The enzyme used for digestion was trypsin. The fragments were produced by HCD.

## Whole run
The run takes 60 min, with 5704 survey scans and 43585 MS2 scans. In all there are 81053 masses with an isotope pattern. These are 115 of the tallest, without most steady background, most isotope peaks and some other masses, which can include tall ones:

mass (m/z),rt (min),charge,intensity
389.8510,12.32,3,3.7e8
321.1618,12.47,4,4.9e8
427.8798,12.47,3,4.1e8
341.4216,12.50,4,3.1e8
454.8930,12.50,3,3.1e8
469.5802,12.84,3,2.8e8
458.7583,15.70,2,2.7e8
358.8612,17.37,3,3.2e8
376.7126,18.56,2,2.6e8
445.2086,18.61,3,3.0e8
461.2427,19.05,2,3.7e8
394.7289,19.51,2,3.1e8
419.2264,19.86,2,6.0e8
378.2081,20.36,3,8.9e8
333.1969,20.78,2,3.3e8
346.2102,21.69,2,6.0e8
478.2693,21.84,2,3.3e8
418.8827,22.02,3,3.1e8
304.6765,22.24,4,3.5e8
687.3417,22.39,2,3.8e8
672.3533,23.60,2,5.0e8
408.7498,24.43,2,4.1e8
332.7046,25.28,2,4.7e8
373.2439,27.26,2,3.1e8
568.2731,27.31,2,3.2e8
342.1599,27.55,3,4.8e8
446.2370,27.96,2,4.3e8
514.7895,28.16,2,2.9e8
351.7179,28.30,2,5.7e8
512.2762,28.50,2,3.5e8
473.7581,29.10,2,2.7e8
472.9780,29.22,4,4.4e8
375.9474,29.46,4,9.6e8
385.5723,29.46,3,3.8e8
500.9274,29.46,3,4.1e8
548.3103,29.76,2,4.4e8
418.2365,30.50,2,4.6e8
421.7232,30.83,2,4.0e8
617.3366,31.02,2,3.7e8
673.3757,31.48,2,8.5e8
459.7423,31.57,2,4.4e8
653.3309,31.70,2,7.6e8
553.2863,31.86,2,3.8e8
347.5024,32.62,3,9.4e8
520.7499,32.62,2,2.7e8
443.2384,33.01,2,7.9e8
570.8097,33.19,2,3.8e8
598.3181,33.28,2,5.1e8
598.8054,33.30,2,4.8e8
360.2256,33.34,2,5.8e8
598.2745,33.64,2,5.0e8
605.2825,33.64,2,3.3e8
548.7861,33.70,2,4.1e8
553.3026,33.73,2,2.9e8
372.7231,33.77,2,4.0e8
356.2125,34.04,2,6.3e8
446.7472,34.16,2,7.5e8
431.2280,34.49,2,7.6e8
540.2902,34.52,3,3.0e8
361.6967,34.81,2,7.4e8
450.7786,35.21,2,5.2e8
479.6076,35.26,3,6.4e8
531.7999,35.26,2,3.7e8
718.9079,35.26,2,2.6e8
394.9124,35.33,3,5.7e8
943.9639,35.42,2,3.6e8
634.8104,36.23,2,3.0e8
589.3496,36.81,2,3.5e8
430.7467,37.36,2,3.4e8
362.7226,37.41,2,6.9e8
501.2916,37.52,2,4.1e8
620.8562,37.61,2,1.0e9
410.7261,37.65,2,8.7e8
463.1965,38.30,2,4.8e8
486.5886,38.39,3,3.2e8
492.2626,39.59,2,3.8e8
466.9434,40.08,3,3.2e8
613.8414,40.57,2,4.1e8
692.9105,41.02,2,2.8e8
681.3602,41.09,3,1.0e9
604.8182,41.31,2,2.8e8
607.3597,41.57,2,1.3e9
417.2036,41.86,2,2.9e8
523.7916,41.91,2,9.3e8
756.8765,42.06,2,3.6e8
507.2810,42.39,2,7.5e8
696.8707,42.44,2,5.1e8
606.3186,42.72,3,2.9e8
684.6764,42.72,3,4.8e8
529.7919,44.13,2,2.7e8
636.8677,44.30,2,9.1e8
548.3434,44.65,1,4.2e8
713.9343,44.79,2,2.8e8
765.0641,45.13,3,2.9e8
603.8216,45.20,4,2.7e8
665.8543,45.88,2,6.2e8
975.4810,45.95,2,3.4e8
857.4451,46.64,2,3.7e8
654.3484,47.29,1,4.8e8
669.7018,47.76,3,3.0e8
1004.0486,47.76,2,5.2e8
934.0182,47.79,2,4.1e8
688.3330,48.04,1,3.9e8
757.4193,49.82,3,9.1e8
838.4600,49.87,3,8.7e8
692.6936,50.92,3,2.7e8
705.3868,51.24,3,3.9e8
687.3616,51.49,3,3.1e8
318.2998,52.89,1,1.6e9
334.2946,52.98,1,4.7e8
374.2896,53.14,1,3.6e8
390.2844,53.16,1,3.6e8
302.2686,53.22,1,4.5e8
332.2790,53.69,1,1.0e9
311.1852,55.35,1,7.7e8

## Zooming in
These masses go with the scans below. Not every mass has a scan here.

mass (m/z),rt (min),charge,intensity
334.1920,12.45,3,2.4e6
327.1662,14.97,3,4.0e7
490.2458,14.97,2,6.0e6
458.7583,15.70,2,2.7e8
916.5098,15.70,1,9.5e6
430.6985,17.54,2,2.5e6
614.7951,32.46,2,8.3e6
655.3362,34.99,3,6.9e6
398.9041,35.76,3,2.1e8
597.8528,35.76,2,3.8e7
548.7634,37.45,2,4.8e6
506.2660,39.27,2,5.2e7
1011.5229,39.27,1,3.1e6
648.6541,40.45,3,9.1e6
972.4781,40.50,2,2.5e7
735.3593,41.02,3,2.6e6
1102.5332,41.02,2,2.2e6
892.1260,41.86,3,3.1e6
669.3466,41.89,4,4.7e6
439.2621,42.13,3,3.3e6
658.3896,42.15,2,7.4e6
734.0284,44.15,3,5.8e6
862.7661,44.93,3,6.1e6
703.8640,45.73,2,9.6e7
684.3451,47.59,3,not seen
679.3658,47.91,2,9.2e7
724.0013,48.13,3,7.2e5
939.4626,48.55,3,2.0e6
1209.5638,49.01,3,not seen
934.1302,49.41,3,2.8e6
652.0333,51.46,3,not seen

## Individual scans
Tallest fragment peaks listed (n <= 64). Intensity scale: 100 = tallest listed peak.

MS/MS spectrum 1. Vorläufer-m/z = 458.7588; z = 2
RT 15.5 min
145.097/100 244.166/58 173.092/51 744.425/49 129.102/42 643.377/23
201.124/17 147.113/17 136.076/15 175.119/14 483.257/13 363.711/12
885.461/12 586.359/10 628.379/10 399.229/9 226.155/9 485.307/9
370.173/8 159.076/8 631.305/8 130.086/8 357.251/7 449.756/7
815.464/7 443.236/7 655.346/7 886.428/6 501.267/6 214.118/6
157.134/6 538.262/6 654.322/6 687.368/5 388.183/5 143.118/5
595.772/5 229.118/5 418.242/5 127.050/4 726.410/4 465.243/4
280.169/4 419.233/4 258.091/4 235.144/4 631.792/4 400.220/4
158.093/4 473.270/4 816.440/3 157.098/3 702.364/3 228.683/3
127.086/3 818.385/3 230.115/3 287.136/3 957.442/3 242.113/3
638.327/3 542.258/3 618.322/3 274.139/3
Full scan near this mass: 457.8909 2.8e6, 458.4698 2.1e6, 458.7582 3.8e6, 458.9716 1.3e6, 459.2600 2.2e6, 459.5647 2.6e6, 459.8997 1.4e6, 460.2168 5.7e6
Match: TATGTGALPK (confidence 0.99)
Peak annotations:
m/z 129.102: y1-H2O
m/z 130.086: y1-NH3
m/z 145.097: a2
m/z 147.113: y1
m/z 159.076: TG internal
m/z 173.092: b2
m/z 226.155: y2-H2O
m/z 230.115: ATG internal
m/z 244.166: y2
m/z 274.139: b3
m/z 287.136: GTGA internal
m/z 357.251: y3
m/z 363.711: y8-H2O++
m/z 399.229: y9-H2O++
m/z 449.756: prec-H2O++
m/z 485.307: y5
m/z 542.258: b7-H2O
m/z 586.359: y6
m/z 643.377: y7
m/z 655.346: b8-H2O
m/z 726.410: y8-H2O
m/z 744.425: y8
m/z 815.464: y9

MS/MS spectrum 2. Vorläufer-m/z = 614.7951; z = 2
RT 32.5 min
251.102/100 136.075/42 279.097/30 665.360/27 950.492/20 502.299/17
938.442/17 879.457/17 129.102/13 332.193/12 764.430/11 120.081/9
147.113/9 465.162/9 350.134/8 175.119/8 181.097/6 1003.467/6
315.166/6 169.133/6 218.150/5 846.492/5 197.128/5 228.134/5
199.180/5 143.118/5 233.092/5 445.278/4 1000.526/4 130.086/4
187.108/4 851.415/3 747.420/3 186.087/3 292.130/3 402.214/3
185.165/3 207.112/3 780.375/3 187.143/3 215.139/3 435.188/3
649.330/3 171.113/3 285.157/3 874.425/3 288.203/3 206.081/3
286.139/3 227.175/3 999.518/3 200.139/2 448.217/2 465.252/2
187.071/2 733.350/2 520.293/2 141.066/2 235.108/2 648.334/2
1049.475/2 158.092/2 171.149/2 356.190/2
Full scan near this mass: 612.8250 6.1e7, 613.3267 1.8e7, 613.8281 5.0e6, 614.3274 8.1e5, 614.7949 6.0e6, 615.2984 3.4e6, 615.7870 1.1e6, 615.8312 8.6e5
Match: DYADVYGLNAK (confidence 0.99)
Peak annotations:
m/z 129.102: y1-H2O
m/z 130.086: y1-NH3
m/z 136.075: immonium Y
m/z 143.118: GL-CO internal
m/z 147.113: y1
m/z 158.092: NA-CO internal
m/z 171.113: GL internal
m/z 186.087: NA internal
m/z 187.071: AD internal
m/z 200.139: y2-H2O
m/z 207.112: YA-CO internal
m/z 218.150: y2
m/z 228.134: LN internal
m/z 235.108: YA internal
m/z 251.102: a2
m/z 279.097: b2
m/z 285.157: GLN internal
m/z 286.139: ADV internal
m/z 315.166: y3-NH3
m/z 332.193: y3
m/z 350.134: b3
m/z 356.190: GLNA internal
m/z 435.188: DVYG internal
m/z 445.278: y4
m/z 448.217: YGLN internal
m/z 465.162: b4
m/z 502.299: y5
m/z 648.334: y6-NH3
m/z 665.360: y6
m/z 764.430: y7
m/z 879.457: y8
m/z 950.492: y9

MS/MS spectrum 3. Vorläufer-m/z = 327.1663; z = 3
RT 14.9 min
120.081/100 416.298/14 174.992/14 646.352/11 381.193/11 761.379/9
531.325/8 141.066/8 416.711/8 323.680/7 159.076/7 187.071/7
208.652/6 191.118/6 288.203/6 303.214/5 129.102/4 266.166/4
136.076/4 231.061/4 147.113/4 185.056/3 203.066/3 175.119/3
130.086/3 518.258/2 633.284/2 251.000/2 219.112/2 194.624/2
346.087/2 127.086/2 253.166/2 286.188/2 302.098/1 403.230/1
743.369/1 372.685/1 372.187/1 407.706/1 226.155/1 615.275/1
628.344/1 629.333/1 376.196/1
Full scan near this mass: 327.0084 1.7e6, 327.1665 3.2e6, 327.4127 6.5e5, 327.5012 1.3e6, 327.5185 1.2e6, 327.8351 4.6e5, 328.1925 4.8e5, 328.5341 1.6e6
Match: FADDDIRK (confidence 0.99)
Peak annotations:
m/z 120.081: immonium F
m/z 129.102: y1-H2O
m/z 130.086: y1-NH3
m/z 147.113: y1
m/z 159.076: AD-CO internal
m/z 187.071: AD internal
m/z 191.118: a2
m/z 203.066: DD-CO internal
m/z 208.652: y3++
m/z 219.112: b2
m/z 231.061: DD internal
m/z 266.166: y4++
m/z 286.188: y2-NH3
m/z 302.098: ADD internal
m/z 303.214: y2
m/z 323.680: y5++
m/z 346.087: DDD internal
m/z 372.187: y6-H2O++
m/z 381.193: y6++
m/z 407.706: y7-H2O++
m/z 416.298: y3
m/z 416.711: y7++
m/z 531.325: y4
m/z 628.344: y5-H2O
m/z 646.352: y5
m/z 743.369: y6-H2O
m/z 761.379: y6

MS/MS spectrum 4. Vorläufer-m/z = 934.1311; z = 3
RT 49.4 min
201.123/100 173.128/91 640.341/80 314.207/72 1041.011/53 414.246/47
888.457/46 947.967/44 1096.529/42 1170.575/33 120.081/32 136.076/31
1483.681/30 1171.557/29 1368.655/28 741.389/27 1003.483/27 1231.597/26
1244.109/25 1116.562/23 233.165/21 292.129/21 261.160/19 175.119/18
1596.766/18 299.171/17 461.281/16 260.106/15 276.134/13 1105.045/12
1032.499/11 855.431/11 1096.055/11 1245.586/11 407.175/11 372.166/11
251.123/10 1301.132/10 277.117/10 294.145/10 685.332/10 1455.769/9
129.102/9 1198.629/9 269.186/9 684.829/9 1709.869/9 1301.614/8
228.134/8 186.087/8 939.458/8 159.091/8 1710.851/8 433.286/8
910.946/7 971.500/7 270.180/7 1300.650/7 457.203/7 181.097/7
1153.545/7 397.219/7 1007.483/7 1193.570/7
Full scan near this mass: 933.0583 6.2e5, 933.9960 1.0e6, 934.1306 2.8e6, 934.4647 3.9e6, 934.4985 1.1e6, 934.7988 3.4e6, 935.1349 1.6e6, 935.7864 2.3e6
Match: SLLFMQWGQLLDHDLDFTPEPAAR (confidence 0.99)
Peak annotations:
m/z 120.081: immonium F
m/z 159.091: immonium W
m/z 173.128: a2
m/z 175.119: y1
m/z 186.087: GQ internal
m/z 201.123: b2
m/z 233.165: LF-CO internal
m/z 260.106: MQ internal
m/z 261.160: LF internal
m/z 299.171: GQL internal
m/z 314.207: b3
m/z 372.166: QWG internal
m/z 397.219: y4-NH3
m/z 407.175: FMQ internal
m/z 414.246: y4
m/z 461.281: b4
m/z 640.341: y6
m/z 684.829: y12++
m/z 685.332: y12++ iso1
m/z 741.389: y7
m/z 855.431: y15++
m/z 888.457: y8
m/z 910.946: y16-NH3++
m/z 939.458: y17-NH3++
m/z 947.967: y17++
m/z 1003.483: y9
m/z 1032.499: y18-NH3++
m/z 1041.011: y18++
m/z 1096.529: y19-NH3++
m/z 1105.045: y19++
m/z 1116.562: y10
m/z 1231.597: y11
m/z 1368.655: y12
m/z 1483.681: y13
m/z 1596.766: y14

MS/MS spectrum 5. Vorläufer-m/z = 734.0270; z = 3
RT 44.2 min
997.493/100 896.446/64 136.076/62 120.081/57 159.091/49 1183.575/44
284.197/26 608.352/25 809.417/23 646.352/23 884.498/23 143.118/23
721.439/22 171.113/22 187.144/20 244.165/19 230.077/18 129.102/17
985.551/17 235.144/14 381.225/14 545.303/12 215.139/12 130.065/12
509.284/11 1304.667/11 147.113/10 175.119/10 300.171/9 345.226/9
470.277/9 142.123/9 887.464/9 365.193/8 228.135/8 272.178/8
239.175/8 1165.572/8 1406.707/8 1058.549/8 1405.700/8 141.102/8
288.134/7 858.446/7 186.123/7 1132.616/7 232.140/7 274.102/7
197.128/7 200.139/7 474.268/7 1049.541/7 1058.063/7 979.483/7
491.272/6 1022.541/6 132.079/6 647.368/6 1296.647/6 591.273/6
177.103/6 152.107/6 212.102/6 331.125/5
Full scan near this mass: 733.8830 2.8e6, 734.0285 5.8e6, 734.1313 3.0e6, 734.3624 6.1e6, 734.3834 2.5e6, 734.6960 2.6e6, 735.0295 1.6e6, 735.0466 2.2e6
Match: LTDNFGFTGDFTYIVQHPK (confidence 0.99)
Peak annotations:
m/z 120.081: immonium F
m/z 129.102: y1-H2O
m/z 136.076: immonium Y
m/z 147.113: y1
m/z 187.144: a2
m/z 197.128: b2-H2O
m/z 215.139: b2
m/z 244.165: y2
m/z 274.102: TGD internal
m/z 331.125: TDN internal
m/z 365.193: VQH internal
m/z 381.225: y3
m/z 491.272: y4-H2O
m/z 509.284: y4
m/z 591.273: b5
m/z 608.352: y5
m/z 721.439: y6
m/z 884.498: y7
m/z 985.551: y8
m/z 1132.616: y9
m/z 1304.667: y11
m/z 1405.700: y12
m/z 1406.707: y12 iso1

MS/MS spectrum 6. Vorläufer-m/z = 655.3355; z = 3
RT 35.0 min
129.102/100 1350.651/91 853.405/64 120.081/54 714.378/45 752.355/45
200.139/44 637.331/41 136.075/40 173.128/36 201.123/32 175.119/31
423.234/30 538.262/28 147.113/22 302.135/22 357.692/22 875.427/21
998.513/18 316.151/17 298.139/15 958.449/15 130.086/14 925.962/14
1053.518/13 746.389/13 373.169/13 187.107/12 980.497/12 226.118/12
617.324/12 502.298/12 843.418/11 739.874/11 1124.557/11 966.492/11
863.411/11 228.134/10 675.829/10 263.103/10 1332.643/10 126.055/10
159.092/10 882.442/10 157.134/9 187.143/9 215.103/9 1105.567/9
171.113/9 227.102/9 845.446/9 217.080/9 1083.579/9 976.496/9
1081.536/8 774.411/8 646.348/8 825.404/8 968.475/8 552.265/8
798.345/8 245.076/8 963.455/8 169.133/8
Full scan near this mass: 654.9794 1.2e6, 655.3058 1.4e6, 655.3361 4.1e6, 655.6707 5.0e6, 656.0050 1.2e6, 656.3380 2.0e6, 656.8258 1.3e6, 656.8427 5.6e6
Match: ISDVAKPEASLTDVDFTR (confidence 0.99)
Peak annotations:
m/z 120.081: immonium F
m/z 171.113: VA internal
m/z 173.128: a2
m/z 175.119: y1
m/z 187.107: DV-CO internal
m/z 200.139: AK internal
m/z 201.123: b2
m/z 215.103: DV internal
m/z 217.080: TD internal
m/z 227.102: PE internal
m/z 263.103: DF internal
m/z 298.139: b3-H2O
m/z 302.135: SDV internal
m/z 316.151: b3
m/z 373.169: SDVA internal
m/z 423.234: y3
m/z 538.262: y4
m/z 637.331: y5
m/z 675.829: y12++
m/z 739.874: y13++
m/z 752.355: y6
m/z 853.405: y7
m/z 882.442: y16++
m/z 925.962: y17++
m/z 966.492: y8
m/z 980.497: b10-H2O
m/z 998.513: b10
m/z 1053.518: y9
m/z 1124.557: y10
m/z 1332.643: y12-H2O
m/z 1350.651: y12

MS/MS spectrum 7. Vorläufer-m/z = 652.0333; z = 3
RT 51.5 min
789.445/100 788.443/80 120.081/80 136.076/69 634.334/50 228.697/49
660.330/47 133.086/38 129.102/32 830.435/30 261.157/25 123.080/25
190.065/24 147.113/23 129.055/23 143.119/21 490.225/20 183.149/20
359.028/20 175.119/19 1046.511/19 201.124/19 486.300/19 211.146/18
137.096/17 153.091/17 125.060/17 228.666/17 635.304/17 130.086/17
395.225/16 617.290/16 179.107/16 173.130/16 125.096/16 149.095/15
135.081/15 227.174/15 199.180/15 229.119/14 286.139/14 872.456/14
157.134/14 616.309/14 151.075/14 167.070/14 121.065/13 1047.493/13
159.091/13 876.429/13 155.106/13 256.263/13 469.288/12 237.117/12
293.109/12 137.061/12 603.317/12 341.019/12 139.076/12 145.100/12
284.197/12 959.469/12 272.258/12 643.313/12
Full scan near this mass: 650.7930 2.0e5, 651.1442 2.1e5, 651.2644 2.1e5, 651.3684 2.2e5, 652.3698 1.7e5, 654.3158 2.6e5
Match: VADILLGLLSEGLGLGEER (confidence 0.90)
Peak annotations:
m/z 143.119: a2
m/z 175.119: y1
m/z 286.139: b3
m/z 490.225: y4
m/z 660.330: y6
m/z 830.435: y8
m/z 959.469: y9
m/z 1046.511: y10

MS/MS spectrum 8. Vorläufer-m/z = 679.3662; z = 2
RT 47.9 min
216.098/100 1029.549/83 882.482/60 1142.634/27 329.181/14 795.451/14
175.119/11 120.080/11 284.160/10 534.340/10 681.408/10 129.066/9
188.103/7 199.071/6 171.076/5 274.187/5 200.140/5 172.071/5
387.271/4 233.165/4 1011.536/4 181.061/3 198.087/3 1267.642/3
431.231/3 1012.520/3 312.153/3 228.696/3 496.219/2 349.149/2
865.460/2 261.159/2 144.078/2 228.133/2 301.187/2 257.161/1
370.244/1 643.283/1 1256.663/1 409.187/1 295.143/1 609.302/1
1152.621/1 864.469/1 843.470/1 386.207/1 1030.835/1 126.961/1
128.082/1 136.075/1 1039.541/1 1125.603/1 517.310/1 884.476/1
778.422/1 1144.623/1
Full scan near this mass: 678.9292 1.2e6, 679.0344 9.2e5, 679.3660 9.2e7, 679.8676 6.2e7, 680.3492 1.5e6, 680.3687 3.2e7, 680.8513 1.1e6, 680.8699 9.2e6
Match: TNIFSNFFLVR (confidence 0.99)
Peak annotations:
m/z 120.080: immonium F
m/z 175.119: y1
m/z 188.103: a2
m/z 198.087: b2-H2O
m/z 199.071: b2-NH3
m/z 200.140: NI-CO internal
m/z 216.098: b2
m/z 228.133: NI internal
m/z 233.165: IF-CO internal
m/z 257.161: y2-NH3
m/z 261.159: IF internal
m/z 274.187: y2
m/z 295.143: FF internal
m/z 301.187: a3
m/z 312.153: b3-NH3
m/z 329.181: b3
m/z 349.149: FSN internal
m/z 370.244: y3-NH3
m/z 387.271: y3
m/z 409.187: NFF internal
m/z 496.219: FSNF internal
m/z 517.310: y4-NH3
m/z 534.340: y4
m/z 681.408: y5
m/z 778.422: y6-NH3
m/z 795.451: y6
m/z 864.469: y7-H2O
m/z 865.460: y7-NH3
m/z 882.482: y7
m/z 1011.536: y8-H2O
m/z 1012.520: y8-NH3
m/z 1029.549: y8
m/z 1125.603: y9-NH3
m/z 1142.634: y9

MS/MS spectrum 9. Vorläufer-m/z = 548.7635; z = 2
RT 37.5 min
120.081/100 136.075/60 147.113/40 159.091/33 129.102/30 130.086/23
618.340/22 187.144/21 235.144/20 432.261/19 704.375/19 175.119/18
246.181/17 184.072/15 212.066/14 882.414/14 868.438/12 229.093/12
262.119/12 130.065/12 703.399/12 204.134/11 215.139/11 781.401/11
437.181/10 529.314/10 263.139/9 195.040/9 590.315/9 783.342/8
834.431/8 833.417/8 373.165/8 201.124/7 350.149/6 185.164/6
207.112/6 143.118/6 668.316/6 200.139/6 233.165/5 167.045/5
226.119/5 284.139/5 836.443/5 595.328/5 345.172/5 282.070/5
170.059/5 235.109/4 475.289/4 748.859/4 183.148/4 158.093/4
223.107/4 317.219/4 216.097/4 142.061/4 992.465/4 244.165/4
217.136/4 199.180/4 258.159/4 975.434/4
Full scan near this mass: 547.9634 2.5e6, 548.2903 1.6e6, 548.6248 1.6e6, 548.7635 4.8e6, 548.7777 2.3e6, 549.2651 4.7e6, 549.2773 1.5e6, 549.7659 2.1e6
Match: NNSYWWVK (confidence 0.99)
Peak annotations:
m/z 129.102: y1-H2O
m/z 130.086: y1-NH3
m/z 136.075: immonium Y
m/z 147.113: y1
m/z 159.091: immonium W
m/z 212.066: b2-NH3
m/z 229.093: b2
m/z 246.181: y2
m/z 432.261: y3
m/z 437.181: SYW internal
m/z 618.340: y4
m/z 781.401: y5
m/z 868.438: y6

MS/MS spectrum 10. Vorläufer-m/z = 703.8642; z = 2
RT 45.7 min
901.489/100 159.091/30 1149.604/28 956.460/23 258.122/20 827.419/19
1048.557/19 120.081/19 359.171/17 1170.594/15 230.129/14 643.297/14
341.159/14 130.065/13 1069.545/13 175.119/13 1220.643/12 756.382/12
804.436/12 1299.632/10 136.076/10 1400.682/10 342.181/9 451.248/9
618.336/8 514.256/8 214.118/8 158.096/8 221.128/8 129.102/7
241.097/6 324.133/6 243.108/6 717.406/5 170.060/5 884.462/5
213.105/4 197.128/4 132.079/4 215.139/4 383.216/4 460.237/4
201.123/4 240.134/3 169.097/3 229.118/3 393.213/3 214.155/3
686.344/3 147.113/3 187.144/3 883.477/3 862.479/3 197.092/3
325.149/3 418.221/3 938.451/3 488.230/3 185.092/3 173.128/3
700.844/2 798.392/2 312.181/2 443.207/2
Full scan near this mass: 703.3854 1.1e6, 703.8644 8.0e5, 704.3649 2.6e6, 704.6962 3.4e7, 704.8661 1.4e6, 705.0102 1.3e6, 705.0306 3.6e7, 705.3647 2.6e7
Match: WATFPSVSLGWR (confidence 0.65) or WATFPSISVGWR (confidence 0.30)
Peak annotations under the best match:
m/z 120.081: immonium F
m/z 159.091: immonium W
m/z 173.128: SL-CO internal
m/z 175.119: y1
m/z 185.092: PS internal
m/z 201.123: SL internal
m/z 230.129: a2
m/z 258.122: b2
m/z 341.159: b3-H2O
m/z 359.171: b3
m/z 418.221: y3
m/z 451.248: y8++
m/z 488.230: b4-H2O
m/z 618.336: y5
m/z 717.406: y6
m/z 804.436: y7
m/z 883.477: y8-H2O
m/z 884.462: y8-NH3
m/z 901.489: y8
m/z 1048.557: y9
m/z 1149.604: y10
m/z 1220.643: y11

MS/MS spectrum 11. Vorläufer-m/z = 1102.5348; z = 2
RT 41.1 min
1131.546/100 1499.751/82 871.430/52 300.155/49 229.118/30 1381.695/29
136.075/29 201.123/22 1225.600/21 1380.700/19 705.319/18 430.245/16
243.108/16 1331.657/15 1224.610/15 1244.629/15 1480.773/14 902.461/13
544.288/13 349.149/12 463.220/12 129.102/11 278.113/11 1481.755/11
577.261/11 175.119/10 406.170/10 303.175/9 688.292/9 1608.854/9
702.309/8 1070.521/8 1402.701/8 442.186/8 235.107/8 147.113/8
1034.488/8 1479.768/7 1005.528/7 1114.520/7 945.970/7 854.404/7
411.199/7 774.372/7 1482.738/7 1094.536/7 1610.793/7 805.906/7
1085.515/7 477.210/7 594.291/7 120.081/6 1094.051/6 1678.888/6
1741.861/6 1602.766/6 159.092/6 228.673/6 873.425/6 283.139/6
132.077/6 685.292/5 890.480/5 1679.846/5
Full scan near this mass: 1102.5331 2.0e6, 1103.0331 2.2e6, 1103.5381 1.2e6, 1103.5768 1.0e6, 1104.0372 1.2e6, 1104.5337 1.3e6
Match: DIAYNQPASLPYPTENPWK (confidence 0.99)
Peak annotations:
m/z 129.102: y1-H2O
m/z 136.075: immonium Y
m/z 147.113: y1
m/z 159.092: immonium W
m/z 201.123: a2
m/z 229.118: b2
m/z 235.107: AY internal
m/z 243.108: NQ internal
m/z 278.113: YN internal
m/z 300.155: b3
m/z 349.149: AYN internal
m/z 406.170: YNQ internal
m/z 411.199: NQPA internal
m/z 430.245: y3
m/z 463.220: b4
m/z 477.210: AYNQ internal
m/z 544.288: y4
m/z 577.261: b5
m/z 688.292: b6-NH3
m/z 702.309: PYPTEN internal
m/z 705.319: b6
m/z 774.372: y6
m/z 854.404: y7-NH3
m/z 871.430: y7
m/z 1034.488: y8
m/z 1114.520: y9-NH3
m/z 1131.546: y9
m/z 1244.629: y10
m/z 1331.657: y11
m/z 1402.701: y12
m/z 1499.751: y13
m/z 1610.793: y14-NH3
m/z 1741.861: y15

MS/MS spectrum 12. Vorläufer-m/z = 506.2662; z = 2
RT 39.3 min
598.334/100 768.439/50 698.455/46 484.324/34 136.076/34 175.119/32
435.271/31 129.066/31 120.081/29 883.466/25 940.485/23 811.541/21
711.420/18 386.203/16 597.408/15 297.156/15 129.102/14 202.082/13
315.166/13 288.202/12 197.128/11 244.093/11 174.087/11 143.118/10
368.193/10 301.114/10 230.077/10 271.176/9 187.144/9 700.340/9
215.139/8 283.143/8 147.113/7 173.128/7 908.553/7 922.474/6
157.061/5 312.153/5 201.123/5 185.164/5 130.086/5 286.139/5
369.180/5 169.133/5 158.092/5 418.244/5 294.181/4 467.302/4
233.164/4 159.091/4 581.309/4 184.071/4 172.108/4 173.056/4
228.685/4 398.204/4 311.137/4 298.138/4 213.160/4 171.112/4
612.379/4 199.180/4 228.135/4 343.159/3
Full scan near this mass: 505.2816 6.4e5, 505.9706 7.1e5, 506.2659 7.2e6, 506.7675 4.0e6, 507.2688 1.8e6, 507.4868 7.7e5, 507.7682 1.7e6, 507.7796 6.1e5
Match: AGDGLYFLR (confidence 0.99)
Peak annotations:
m/z 120.081: immonium F
m/z 129.066: b2
m/z 136.076: immonium Y
m/z 143.118: GL-CO internal
m/z 158.092: y1-NH3
m/z 171.112: GL internal
m/z 173.056: GD internal
m/z 175.119: y1
m/z 230.077: GDG internal
m/z 244.093: b3
m/z 271.176: y2-NH3
m/z 283.143: YF-CO internal
m/z 286.139: DGL internal
m/z 288.202: y2
m/z 301.114: b4
m/z 311.137: YF internal
m/z 343.159: GDGL internal
m/z 418.244: y3-NH3
m/z 435.271: y3
m/z 581.309: y4-NH3
m/z 598.334: y4
m/z 711.420: y5
m/z 768.439: y6
m/z 883.466: y7
m/z 922.474: y8-H2O
m/z 940.485: y8

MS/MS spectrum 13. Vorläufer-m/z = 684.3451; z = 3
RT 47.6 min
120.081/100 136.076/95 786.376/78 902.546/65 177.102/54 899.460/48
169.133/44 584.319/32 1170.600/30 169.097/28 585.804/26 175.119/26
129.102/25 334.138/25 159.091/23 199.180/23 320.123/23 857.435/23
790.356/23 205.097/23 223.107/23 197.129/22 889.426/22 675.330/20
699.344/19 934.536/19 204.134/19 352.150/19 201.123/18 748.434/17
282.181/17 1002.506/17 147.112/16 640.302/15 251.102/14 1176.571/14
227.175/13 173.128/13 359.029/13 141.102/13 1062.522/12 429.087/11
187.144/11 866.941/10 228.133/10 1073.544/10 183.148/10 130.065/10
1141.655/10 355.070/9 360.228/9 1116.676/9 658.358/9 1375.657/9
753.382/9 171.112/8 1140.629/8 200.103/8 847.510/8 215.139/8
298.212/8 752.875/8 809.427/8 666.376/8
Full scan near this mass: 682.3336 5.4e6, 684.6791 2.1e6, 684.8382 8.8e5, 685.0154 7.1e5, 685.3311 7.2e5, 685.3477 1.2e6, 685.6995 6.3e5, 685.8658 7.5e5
Match: GFTGLTVAQNYLSDYFVR (confidence 0.99)
Peak annotations:
m/z 120.081: immonium F
m/z 136.076: immonium Y
m/z 175.119: y1
m/z 177.102: a2
m/z 205.097: b2
m/z 584.319: y4
m/z 658.358: b7-H2O
m/z 699.344: y5
m/z 786.376: y6
m/z 899.460: y7
m/z 1062.522: y8
m/z 1176.571: y9
m/z 1375.657: y11

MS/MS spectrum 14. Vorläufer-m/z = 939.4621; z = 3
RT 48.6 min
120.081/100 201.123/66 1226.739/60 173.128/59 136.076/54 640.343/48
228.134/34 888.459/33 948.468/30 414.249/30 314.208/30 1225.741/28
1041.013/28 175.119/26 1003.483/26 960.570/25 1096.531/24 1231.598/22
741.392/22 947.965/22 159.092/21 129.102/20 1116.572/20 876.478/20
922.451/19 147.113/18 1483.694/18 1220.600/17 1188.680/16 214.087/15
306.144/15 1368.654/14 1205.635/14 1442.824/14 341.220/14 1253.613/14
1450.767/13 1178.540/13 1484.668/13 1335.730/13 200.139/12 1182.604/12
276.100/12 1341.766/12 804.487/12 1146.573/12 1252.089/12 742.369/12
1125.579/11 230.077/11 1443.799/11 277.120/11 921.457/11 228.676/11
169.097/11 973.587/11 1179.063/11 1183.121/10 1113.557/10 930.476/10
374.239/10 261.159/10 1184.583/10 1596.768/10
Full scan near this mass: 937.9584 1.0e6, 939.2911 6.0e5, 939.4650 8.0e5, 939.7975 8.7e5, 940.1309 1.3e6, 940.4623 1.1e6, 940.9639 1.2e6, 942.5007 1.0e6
Against scan 4, this peptide measures about 15.99 Da heavier. The peaks in common include scan 4's y9, y10, y11, y12, y13, y14, y17++ and y18++.
Match: SLLFM[Oxidation]QWGQLLDHDLDFTPEPAAR (confidence 0.99)
Peak annotations:
m/z 120.081: immonium F
m/z 159.092: immonium W
m/z 169.097: PA internal
m/z 173.128: a2
m/z 175.119: y1
m/z 201.123: b2
m/z 261.159: LF internal
m/z 276.100: M[Oxidation]Q internal
m/z 314.208: b3
m/z 414.249: y4
m/z 640.343: y6
m/z 741.392: y7
m/z 888.459: y8
m/z 922.451: b7
m/z 947.965: y17++
m/z 948.468: y17++ iso1
m/z 1003.483: y9
m/z 1041.013: y18++
m/z 1096.531: y19-NH3++
m/z 1116.572: y10
m/z 1220.600: b10
m/z 1231.598: y11
m/z 1252.089: y21++
m/z 1368.654: y12
m/z 1483.694: y13
m/z 1596.768: y14

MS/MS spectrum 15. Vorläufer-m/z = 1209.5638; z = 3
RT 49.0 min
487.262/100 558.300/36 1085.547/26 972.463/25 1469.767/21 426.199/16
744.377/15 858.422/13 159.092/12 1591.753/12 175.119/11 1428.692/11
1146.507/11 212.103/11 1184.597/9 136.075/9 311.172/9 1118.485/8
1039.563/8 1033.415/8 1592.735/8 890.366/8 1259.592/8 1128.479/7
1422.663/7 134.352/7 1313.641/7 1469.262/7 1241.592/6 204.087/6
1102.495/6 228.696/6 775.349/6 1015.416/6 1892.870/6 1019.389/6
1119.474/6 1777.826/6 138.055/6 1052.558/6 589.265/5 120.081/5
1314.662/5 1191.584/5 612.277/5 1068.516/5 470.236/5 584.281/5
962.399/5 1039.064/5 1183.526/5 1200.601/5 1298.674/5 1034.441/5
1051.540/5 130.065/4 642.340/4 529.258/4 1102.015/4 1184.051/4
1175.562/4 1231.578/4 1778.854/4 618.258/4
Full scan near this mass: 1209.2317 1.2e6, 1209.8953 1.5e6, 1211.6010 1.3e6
Match: SC[Carbamidomethyl]AGELTGADALLYPNVDWYDEVLNNWAPSQR isolated at M+2 (confidence 0.99)
Peak annotations:
m/z 136.075: immonium Y
m/z 159.092: immonium W
m/z 175.119: y1
m/z 212.103: PN internal
m/z 311.172: PNV internal
m/z 426.199: PNVD internal
m/z 470.236: y4-NH3
m/z 487.262: y4
m/z 558.300: y5
m/z 612.277: PNVDW internal
m/z 618.258: b6
m/z 744.377: y6
m/z 858.422: y7
m/z 962.399: b10
m/z 972.463: y8
m/z 1015.416: b11-H2O
m/z 1033.415: b11
m/z 1068.516: y9-NH3
m/z 1085.547: y9
m/z 1102.015: y18++
m/z 1146.507: b12
m/z 1231.578: y20-NH3++
m/z 1241.592: b13-H2O
m/z 1259.592: b13
m/z 1313.641: y11
m/z 1422.663: b14
m/z 1428.692: y12
m/z 1591.753: y13
m/z 1777.826: y14
m/z 1892.870: y15

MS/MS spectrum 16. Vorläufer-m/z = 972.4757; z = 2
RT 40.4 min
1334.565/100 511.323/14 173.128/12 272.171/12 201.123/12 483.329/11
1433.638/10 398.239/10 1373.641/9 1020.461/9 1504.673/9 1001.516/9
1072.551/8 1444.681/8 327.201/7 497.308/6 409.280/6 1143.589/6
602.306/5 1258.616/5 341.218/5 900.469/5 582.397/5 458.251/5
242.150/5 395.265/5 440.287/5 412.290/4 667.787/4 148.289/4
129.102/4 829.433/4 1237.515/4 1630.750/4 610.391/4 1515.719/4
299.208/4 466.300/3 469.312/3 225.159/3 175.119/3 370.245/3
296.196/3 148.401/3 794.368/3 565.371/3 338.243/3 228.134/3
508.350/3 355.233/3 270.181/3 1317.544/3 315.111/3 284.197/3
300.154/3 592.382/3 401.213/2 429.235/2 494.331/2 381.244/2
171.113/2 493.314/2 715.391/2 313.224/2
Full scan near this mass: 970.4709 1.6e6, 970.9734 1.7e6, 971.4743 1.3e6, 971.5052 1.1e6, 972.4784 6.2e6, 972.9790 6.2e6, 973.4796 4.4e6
Match: GVLGLAVPGC[Carbamidomethyl]PETYEEPR (confidence 0.99)
Peak annotations:
m/z 129.102: a2
m/z 171.113: LG internal
m/z 175.119: y1
m/z 242.150: GLA internal
m/z 270.181: b3
m/z 272.171: y2
m/z 284.197: LGL internal
m/z 299.208: a4
m/z 315.111: PGC[Carbamidomethyl] internal
m/z 327.201: b4
m/z 341.218: GLAV internal
m/z 355.233: LGLA internal
m/z 401.213: y3
m/z 412.290: a5
m/z 440.287: b5
m/z 483.329: a6
m/z 493.314: b6-H2O
m/z 511.323: b6
m/z 582.397: a7
m/z 592.382: b7-H2O
m/z 610.391: b7
m/z 667.787: y11++
m/z 794.368: y6
m/z 1020.461: y8
m/z 1237.515: y10
m/z 1317.544: y11-NH3
m/z 1334.565: y11
m/z 1433.638: y12
m/z 1504.673: y13

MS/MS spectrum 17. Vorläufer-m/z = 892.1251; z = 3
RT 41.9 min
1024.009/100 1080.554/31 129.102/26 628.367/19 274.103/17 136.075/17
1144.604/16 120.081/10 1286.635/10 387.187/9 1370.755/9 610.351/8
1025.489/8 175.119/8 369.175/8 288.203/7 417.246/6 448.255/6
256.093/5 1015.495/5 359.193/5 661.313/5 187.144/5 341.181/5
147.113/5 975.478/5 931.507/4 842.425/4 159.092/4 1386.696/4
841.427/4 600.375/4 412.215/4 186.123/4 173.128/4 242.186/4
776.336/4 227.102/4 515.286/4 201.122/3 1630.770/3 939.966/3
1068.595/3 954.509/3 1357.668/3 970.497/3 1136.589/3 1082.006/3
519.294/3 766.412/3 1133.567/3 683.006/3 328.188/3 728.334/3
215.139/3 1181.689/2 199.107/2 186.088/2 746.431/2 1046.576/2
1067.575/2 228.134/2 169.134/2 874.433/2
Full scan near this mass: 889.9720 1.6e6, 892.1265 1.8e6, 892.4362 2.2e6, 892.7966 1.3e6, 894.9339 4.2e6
Match: GDTIKLPAGTIAYLVNRDDEDELR (confidence 0.99)
Peak annotations:
m/z 136.075: immonium Y
m/z 175.119: y1
m/z 187.144: TI-CO internal
m/z 215.139: TI internal
m/z 242.186: IK internal
m/z 256.093: b3-H2O
m/z 274.103: b3
m/z 288.203: y2
m/z 359.193: a4
m/z 369.175: b4-H2O
m/z 387.187: b4
m/z 417.246: y3
m/z 515.286: b5
m/z 600.375: a6
m/z 610.351: b6-H2O
m/z 628.367: b6
m/z 661.313: y5
m/z 776.336: y6
m/z 939.966: y16++
m/z 954.509: b10
m/z 975.478: y17++
m/z 1015.495: y18-NH3++
m/z 1024.009: y18++
m/z 1080.554: y19++
m/z 1144.604: y20++

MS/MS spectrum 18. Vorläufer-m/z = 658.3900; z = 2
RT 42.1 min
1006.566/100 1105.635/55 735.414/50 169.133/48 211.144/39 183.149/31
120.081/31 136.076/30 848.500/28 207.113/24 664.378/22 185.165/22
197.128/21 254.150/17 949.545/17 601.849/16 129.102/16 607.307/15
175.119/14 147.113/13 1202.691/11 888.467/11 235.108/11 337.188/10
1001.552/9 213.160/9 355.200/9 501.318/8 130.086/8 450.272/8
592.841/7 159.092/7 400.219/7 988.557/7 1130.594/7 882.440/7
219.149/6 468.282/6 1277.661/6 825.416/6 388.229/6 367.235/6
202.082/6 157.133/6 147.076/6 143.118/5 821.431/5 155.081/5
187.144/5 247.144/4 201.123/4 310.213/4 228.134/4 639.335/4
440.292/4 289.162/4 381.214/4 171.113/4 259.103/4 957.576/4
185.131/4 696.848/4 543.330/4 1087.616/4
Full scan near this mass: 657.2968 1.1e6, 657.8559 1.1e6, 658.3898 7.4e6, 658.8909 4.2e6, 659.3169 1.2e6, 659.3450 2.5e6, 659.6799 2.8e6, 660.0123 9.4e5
Match: LPVGTIAYLVNR (confidence 0.99)
Peak annotations:
m/z 136.076: immonium Y
m/z 169.133: PV-CO internal
m/z 175.119: y1
m/z 183.149: a2
m/z 197.128: PV internal
m/z 207.113: AY-CO internal
m/z 211.144: b2
m/z 235.108: AY internal
m/z 254.150: PVG internal
m/z 289.162: y2
m/z 310.213: b3
m/z 355.200: PVGT internal
m/z 367.235: b4
m/z 388.229: y3
m/z 450.272: b5-H2O
m/z 468.282: b5
m/z 501.318: y4
m/z 592.841: y11-H2O++
m/z 601.849: y11++
m/z 664.378: y5
m/z 735.414: y6
m/z 848.500: y7
m/z 949.545: y8
m/z 988.557: y9-H2O
m/z 1006.566: y9
m/z 1087.616: y10-H2O
m/z 1105.635: y10
m/z 1202.691: y11
Another precursor seems to contribute: VLNSGLDFELGWRDNIK, 3+, precursor 659.35. Ions: y1 147.113, b2 213.160, y7 888.467, y8 1001.552, y9 1130.594, y10 1277.661

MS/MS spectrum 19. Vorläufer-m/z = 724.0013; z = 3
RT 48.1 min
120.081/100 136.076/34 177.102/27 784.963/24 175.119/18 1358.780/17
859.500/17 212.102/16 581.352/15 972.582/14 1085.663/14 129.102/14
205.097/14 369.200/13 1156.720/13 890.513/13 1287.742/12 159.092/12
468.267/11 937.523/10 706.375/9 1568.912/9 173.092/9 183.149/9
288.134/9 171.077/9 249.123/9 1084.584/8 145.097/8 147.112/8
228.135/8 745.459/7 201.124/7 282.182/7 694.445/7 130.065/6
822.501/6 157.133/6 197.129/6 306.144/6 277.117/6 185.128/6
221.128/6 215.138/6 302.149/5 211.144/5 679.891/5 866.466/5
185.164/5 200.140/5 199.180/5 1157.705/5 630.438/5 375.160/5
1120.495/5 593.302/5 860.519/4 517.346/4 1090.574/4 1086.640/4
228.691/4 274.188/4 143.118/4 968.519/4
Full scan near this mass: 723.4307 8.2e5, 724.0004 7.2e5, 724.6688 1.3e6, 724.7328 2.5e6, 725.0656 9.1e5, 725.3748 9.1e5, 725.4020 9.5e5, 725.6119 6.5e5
Match: ATFEEMDDFFDQIIVGHR (confidence 0.99)
Peak annotations:
m/z 120.081: immonium F
m/z 145.097: a2
m/z 173.092: b2
m/z 175.119: y1
m/z 302.149: b3-H2O
m/z 369.200: y3
m/z 468.267: y4
m/z 581.352: y5
m/z 822.501: y7
m/z 937.523: y8
m/z 1084.584: y9

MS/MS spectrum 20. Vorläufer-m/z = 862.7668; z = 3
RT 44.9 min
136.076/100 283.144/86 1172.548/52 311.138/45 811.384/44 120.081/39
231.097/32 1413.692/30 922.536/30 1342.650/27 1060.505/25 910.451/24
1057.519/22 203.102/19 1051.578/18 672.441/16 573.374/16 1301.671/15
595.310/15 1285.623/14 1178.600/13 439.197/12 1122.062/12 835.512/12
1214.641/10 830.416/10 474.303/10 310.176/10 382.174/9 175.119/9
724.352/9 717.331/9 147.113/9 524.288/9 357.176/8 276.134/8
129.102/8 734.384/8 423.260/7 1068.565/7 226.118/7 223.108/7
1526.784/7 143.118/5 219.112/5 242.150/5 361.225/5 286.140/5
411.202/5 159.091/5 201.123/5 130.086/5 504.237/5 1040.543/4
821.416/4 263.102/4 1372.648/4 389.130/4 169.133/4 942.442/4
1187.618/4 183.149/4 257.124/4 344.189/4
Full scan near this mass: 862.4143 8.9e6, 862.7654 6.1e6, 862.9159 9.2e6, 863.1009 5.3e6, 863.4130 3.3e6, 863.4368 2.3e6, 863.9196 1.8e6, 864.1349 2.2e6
Match: TEISFRPNDPQSYESYVVSIVR (confidence 0.99)
Peak annotations:
m/z 120.081: immonium F
m/z 136.076: immonium Y
m/z 175.119: y1
m/z 201.123: IS internal
m/z 203.102: a2
m/z 226.118: PQ internal
m/z 231.097: b2
m/z 474.303: y4
m/z 573.374: y5
m/z 672.441: y6
m/z 734.384: b6
m/z 821.416: y14++
m/z 922.536: y8
m/z 1051.578: y9
m/z 1060.505: b9
m/z 1122.062: y19++
m/z 1178.600: y20++
m/z 1214.641: y10
m/z 1285.623: b11
m/z 1301.671: y11
m/z 1372.648: b12
m/z 1526.784: y13

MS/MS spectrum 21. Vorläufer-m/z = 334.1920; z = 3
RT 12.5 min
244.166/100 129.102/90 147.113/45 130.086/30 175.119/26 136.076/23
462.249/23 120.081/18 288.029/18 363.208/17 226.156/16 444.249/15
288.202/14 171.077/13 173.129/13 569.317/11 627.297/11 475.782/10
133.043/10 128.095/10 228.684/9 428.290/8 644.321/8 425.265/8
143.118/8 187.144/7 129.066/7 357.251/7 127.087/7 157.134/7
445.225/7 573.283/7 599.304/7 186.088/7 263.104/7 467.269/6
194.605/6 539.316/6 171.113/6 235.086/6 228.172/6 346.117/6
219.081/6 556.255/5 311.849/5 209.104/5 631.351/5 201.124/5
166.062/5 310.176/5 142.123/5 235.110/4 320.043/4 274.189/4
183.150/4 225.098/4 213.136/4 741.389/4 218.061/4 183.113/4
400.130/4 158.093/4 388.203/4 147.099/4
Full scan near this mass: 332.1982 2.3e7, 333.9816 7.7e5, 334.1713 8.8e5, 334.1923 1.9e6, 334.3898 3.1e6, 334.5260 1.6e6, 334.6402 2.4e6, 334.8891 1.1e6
Match: KVC[Carbamidomethyl]GQAIPK (confidence 0.99)
Peak annotations:
m/z 129.102: y1-H2O
m/z 130.086: y1-NH3
m/z 133.043: immonium C(cam)
m/z 147.113: y1
m/z 194.605: b3++
m/z 226.156: y2-H2O
m/z 228.172: b2
m/z 244.166: y2
m/z 346.117: C[Carbamidomethyl]GQ internal
m/z 357.251: y3
m/z 388.203: b3
m/z 428.290: y4
m/z 445.225: b4
m/z 539.316: y5-NH3
m/z 556.255: b5-NH3
m/z 573.283: b5
m/z 627.297: b6-NH3
m/z 644.321: b6

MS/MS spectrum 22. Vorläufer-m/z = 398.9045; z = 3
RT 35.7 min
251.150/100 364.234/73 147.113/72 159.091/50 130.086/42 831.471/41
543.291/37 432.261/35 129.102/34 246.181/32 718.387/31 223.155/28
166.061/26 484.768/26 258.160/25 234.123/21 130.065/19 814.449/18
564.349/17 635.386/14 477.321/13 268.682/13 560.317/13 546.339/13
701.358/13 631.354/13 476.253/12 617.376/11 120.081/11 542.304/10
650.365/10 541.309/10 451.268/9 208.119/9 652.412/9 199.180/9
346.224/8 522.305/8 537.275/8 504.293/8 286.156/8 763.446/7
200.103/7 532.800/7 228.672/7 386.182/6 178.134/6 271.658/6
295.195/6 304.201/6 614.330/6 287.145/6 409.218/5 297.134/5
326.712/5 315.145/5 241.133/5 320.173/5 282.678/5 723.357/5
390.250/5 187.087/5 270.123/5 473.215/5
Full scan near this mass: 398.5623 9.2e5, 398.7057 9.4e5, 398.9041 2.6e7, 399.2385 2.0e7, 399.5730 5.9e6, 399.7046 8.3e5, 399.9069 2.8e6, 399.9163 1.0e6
Match: LLHLSAQWVK (confidence 0.99)
Peak annotations:
m/z 129.102: y1-H2O
m/z 130.086: y1-NH3
m/z 147.113: y1
m/z 159.091: immonium W
m/z 199.180: a2
m/z 200.103: AQ internal
m/z 208.119: y3-NH3++
m/z 223.155: LH-CO internal
m/z 246.181: y2
m/z 251.150: LH internal
m/z 258.160: WV-CO internal
m/z 282.678: b5++
m/z 286.156: WV internal
m/z 315.145: QW internal
m/z 346.224: b3-H2O
m/z 364.234: b3
m/z 386.182: AQW internal
m/z 409.218: HLSA internal
m/z 432.261: y3
m/z 451.268: LHLS internal
m/z 473.215: SAQW internal
m/z 476.253: y8-NH3++
m/z 477.321: b4
m/z 484.768: y8++
m/z 532.800: y9-NH3++
m/z 541.309: y9++
m/z 542.304: y4-H2O
m/z 543.291: y4-NH3
m/z 546.339: b5-H2O
m/z 560.317: y4
m/z 564.349: b5
m/z 614.330: y5-NH3
m/z 617.376: b6-H2O
m/z 631.354: y5
m/z 635.386: b6
m/z 701.358: y6-NH3
m/z 718.387: y6
m/z 763.446: b7
m/z 814.449: y7-NH3
m/z 831.471: y7

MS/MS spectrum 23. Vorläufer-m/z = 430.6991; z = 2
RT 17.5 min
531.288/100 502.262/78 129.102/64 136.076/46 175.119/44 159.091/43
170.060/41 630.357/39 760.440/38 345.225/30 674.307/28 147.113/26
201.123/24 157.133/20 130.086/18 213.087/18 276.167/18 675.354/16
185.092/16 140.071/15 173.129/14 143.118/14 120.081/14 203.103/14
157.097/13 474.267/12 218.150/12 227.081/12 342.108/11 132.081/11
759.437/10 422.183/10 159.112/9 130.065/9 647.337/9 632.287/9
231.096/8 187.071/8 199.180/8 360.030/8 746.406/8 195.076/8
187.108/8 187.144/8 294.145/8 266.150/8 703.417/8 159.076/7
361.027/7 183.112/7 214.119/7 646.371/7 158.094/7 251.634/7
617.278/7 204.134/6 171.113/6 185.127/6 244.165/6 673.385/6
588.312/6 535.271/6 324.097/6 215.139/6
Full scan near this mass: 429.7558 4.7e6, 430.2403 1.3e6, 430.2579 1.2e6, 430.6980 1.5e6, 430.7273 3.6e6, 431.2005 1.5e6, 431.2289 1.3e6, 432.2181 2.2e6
Match: not identified

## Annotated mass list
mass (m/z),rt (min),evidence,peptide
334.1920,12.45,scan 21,KVC[Carbamidomethyl]GQAIPK
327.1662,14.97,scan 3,FADDDIRK
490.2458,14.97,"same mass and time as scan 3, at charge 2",FADDDIRK
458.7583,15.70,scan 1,TATGTGALPK
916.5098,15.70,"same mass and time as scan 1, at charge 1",TATGTGALPK
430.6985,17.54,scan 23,unlabelled
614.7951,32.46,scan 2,DYADVYGLNAK
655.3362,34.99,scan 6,ISDVAKPEASLTDVDFTR
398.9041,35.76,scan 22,LLHLSAQWVK
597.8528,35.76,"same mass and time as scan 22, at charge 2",LLHLSAQWVK
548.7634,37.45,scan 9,NNSYWWVK
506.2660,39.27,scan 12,AGDGLYFLR
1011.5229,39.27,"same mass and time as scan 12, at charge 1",AGDGLYFLR
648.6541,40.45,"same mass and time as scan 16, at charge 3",GVLGLAVPGC[Carbamidomethyl]PETYEEPR
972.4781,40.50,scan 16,GVLGLAVPGC[Carbamidomethyl]PETYEEPR
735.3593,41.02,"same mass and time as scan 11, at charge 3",DIAYNQPASLPYPTENPWK
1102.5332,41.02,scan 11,DIAYNQPASLPYPTENPWK
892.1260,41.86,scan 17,GDTIKLPAGTIAYLVNRDDEDELR
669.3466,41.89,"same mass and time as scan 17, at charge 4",GDTIKLPAGTIAYLVNRDDEDELR
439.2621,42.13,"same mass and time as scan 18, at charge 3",LPVGTIAYLVNR
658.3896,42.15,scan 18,LPVGTIAYLVNR
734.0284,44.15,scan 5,LTDNFGFTGDFTYIVQHPK
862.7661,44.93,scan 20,TEISFRPNDPQSYESYVVSIVR
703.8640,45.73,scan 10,WATFPSVSLGWR (uncertain)
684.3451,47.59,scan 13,GFTGLTVAQNYLSDYFVR
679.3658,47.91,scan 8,TNIFSNFFLVR
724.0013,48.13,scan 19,ATFEEMDDFFDQIIVGHR
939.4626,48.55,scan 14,SLLFM[Oxidation]QWGQLLDHDLDFTPEPAAR
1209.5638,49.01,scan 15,SC[Carbamidomethyl]AGELTGADALLYPNVDWYDEVLNNWAPSQR isolated at M+2
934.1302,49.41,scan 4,SLLFMQWGQLLDHDLDFTPEPAAR
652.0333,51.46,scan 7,VADILLGLLSEGLGLGEER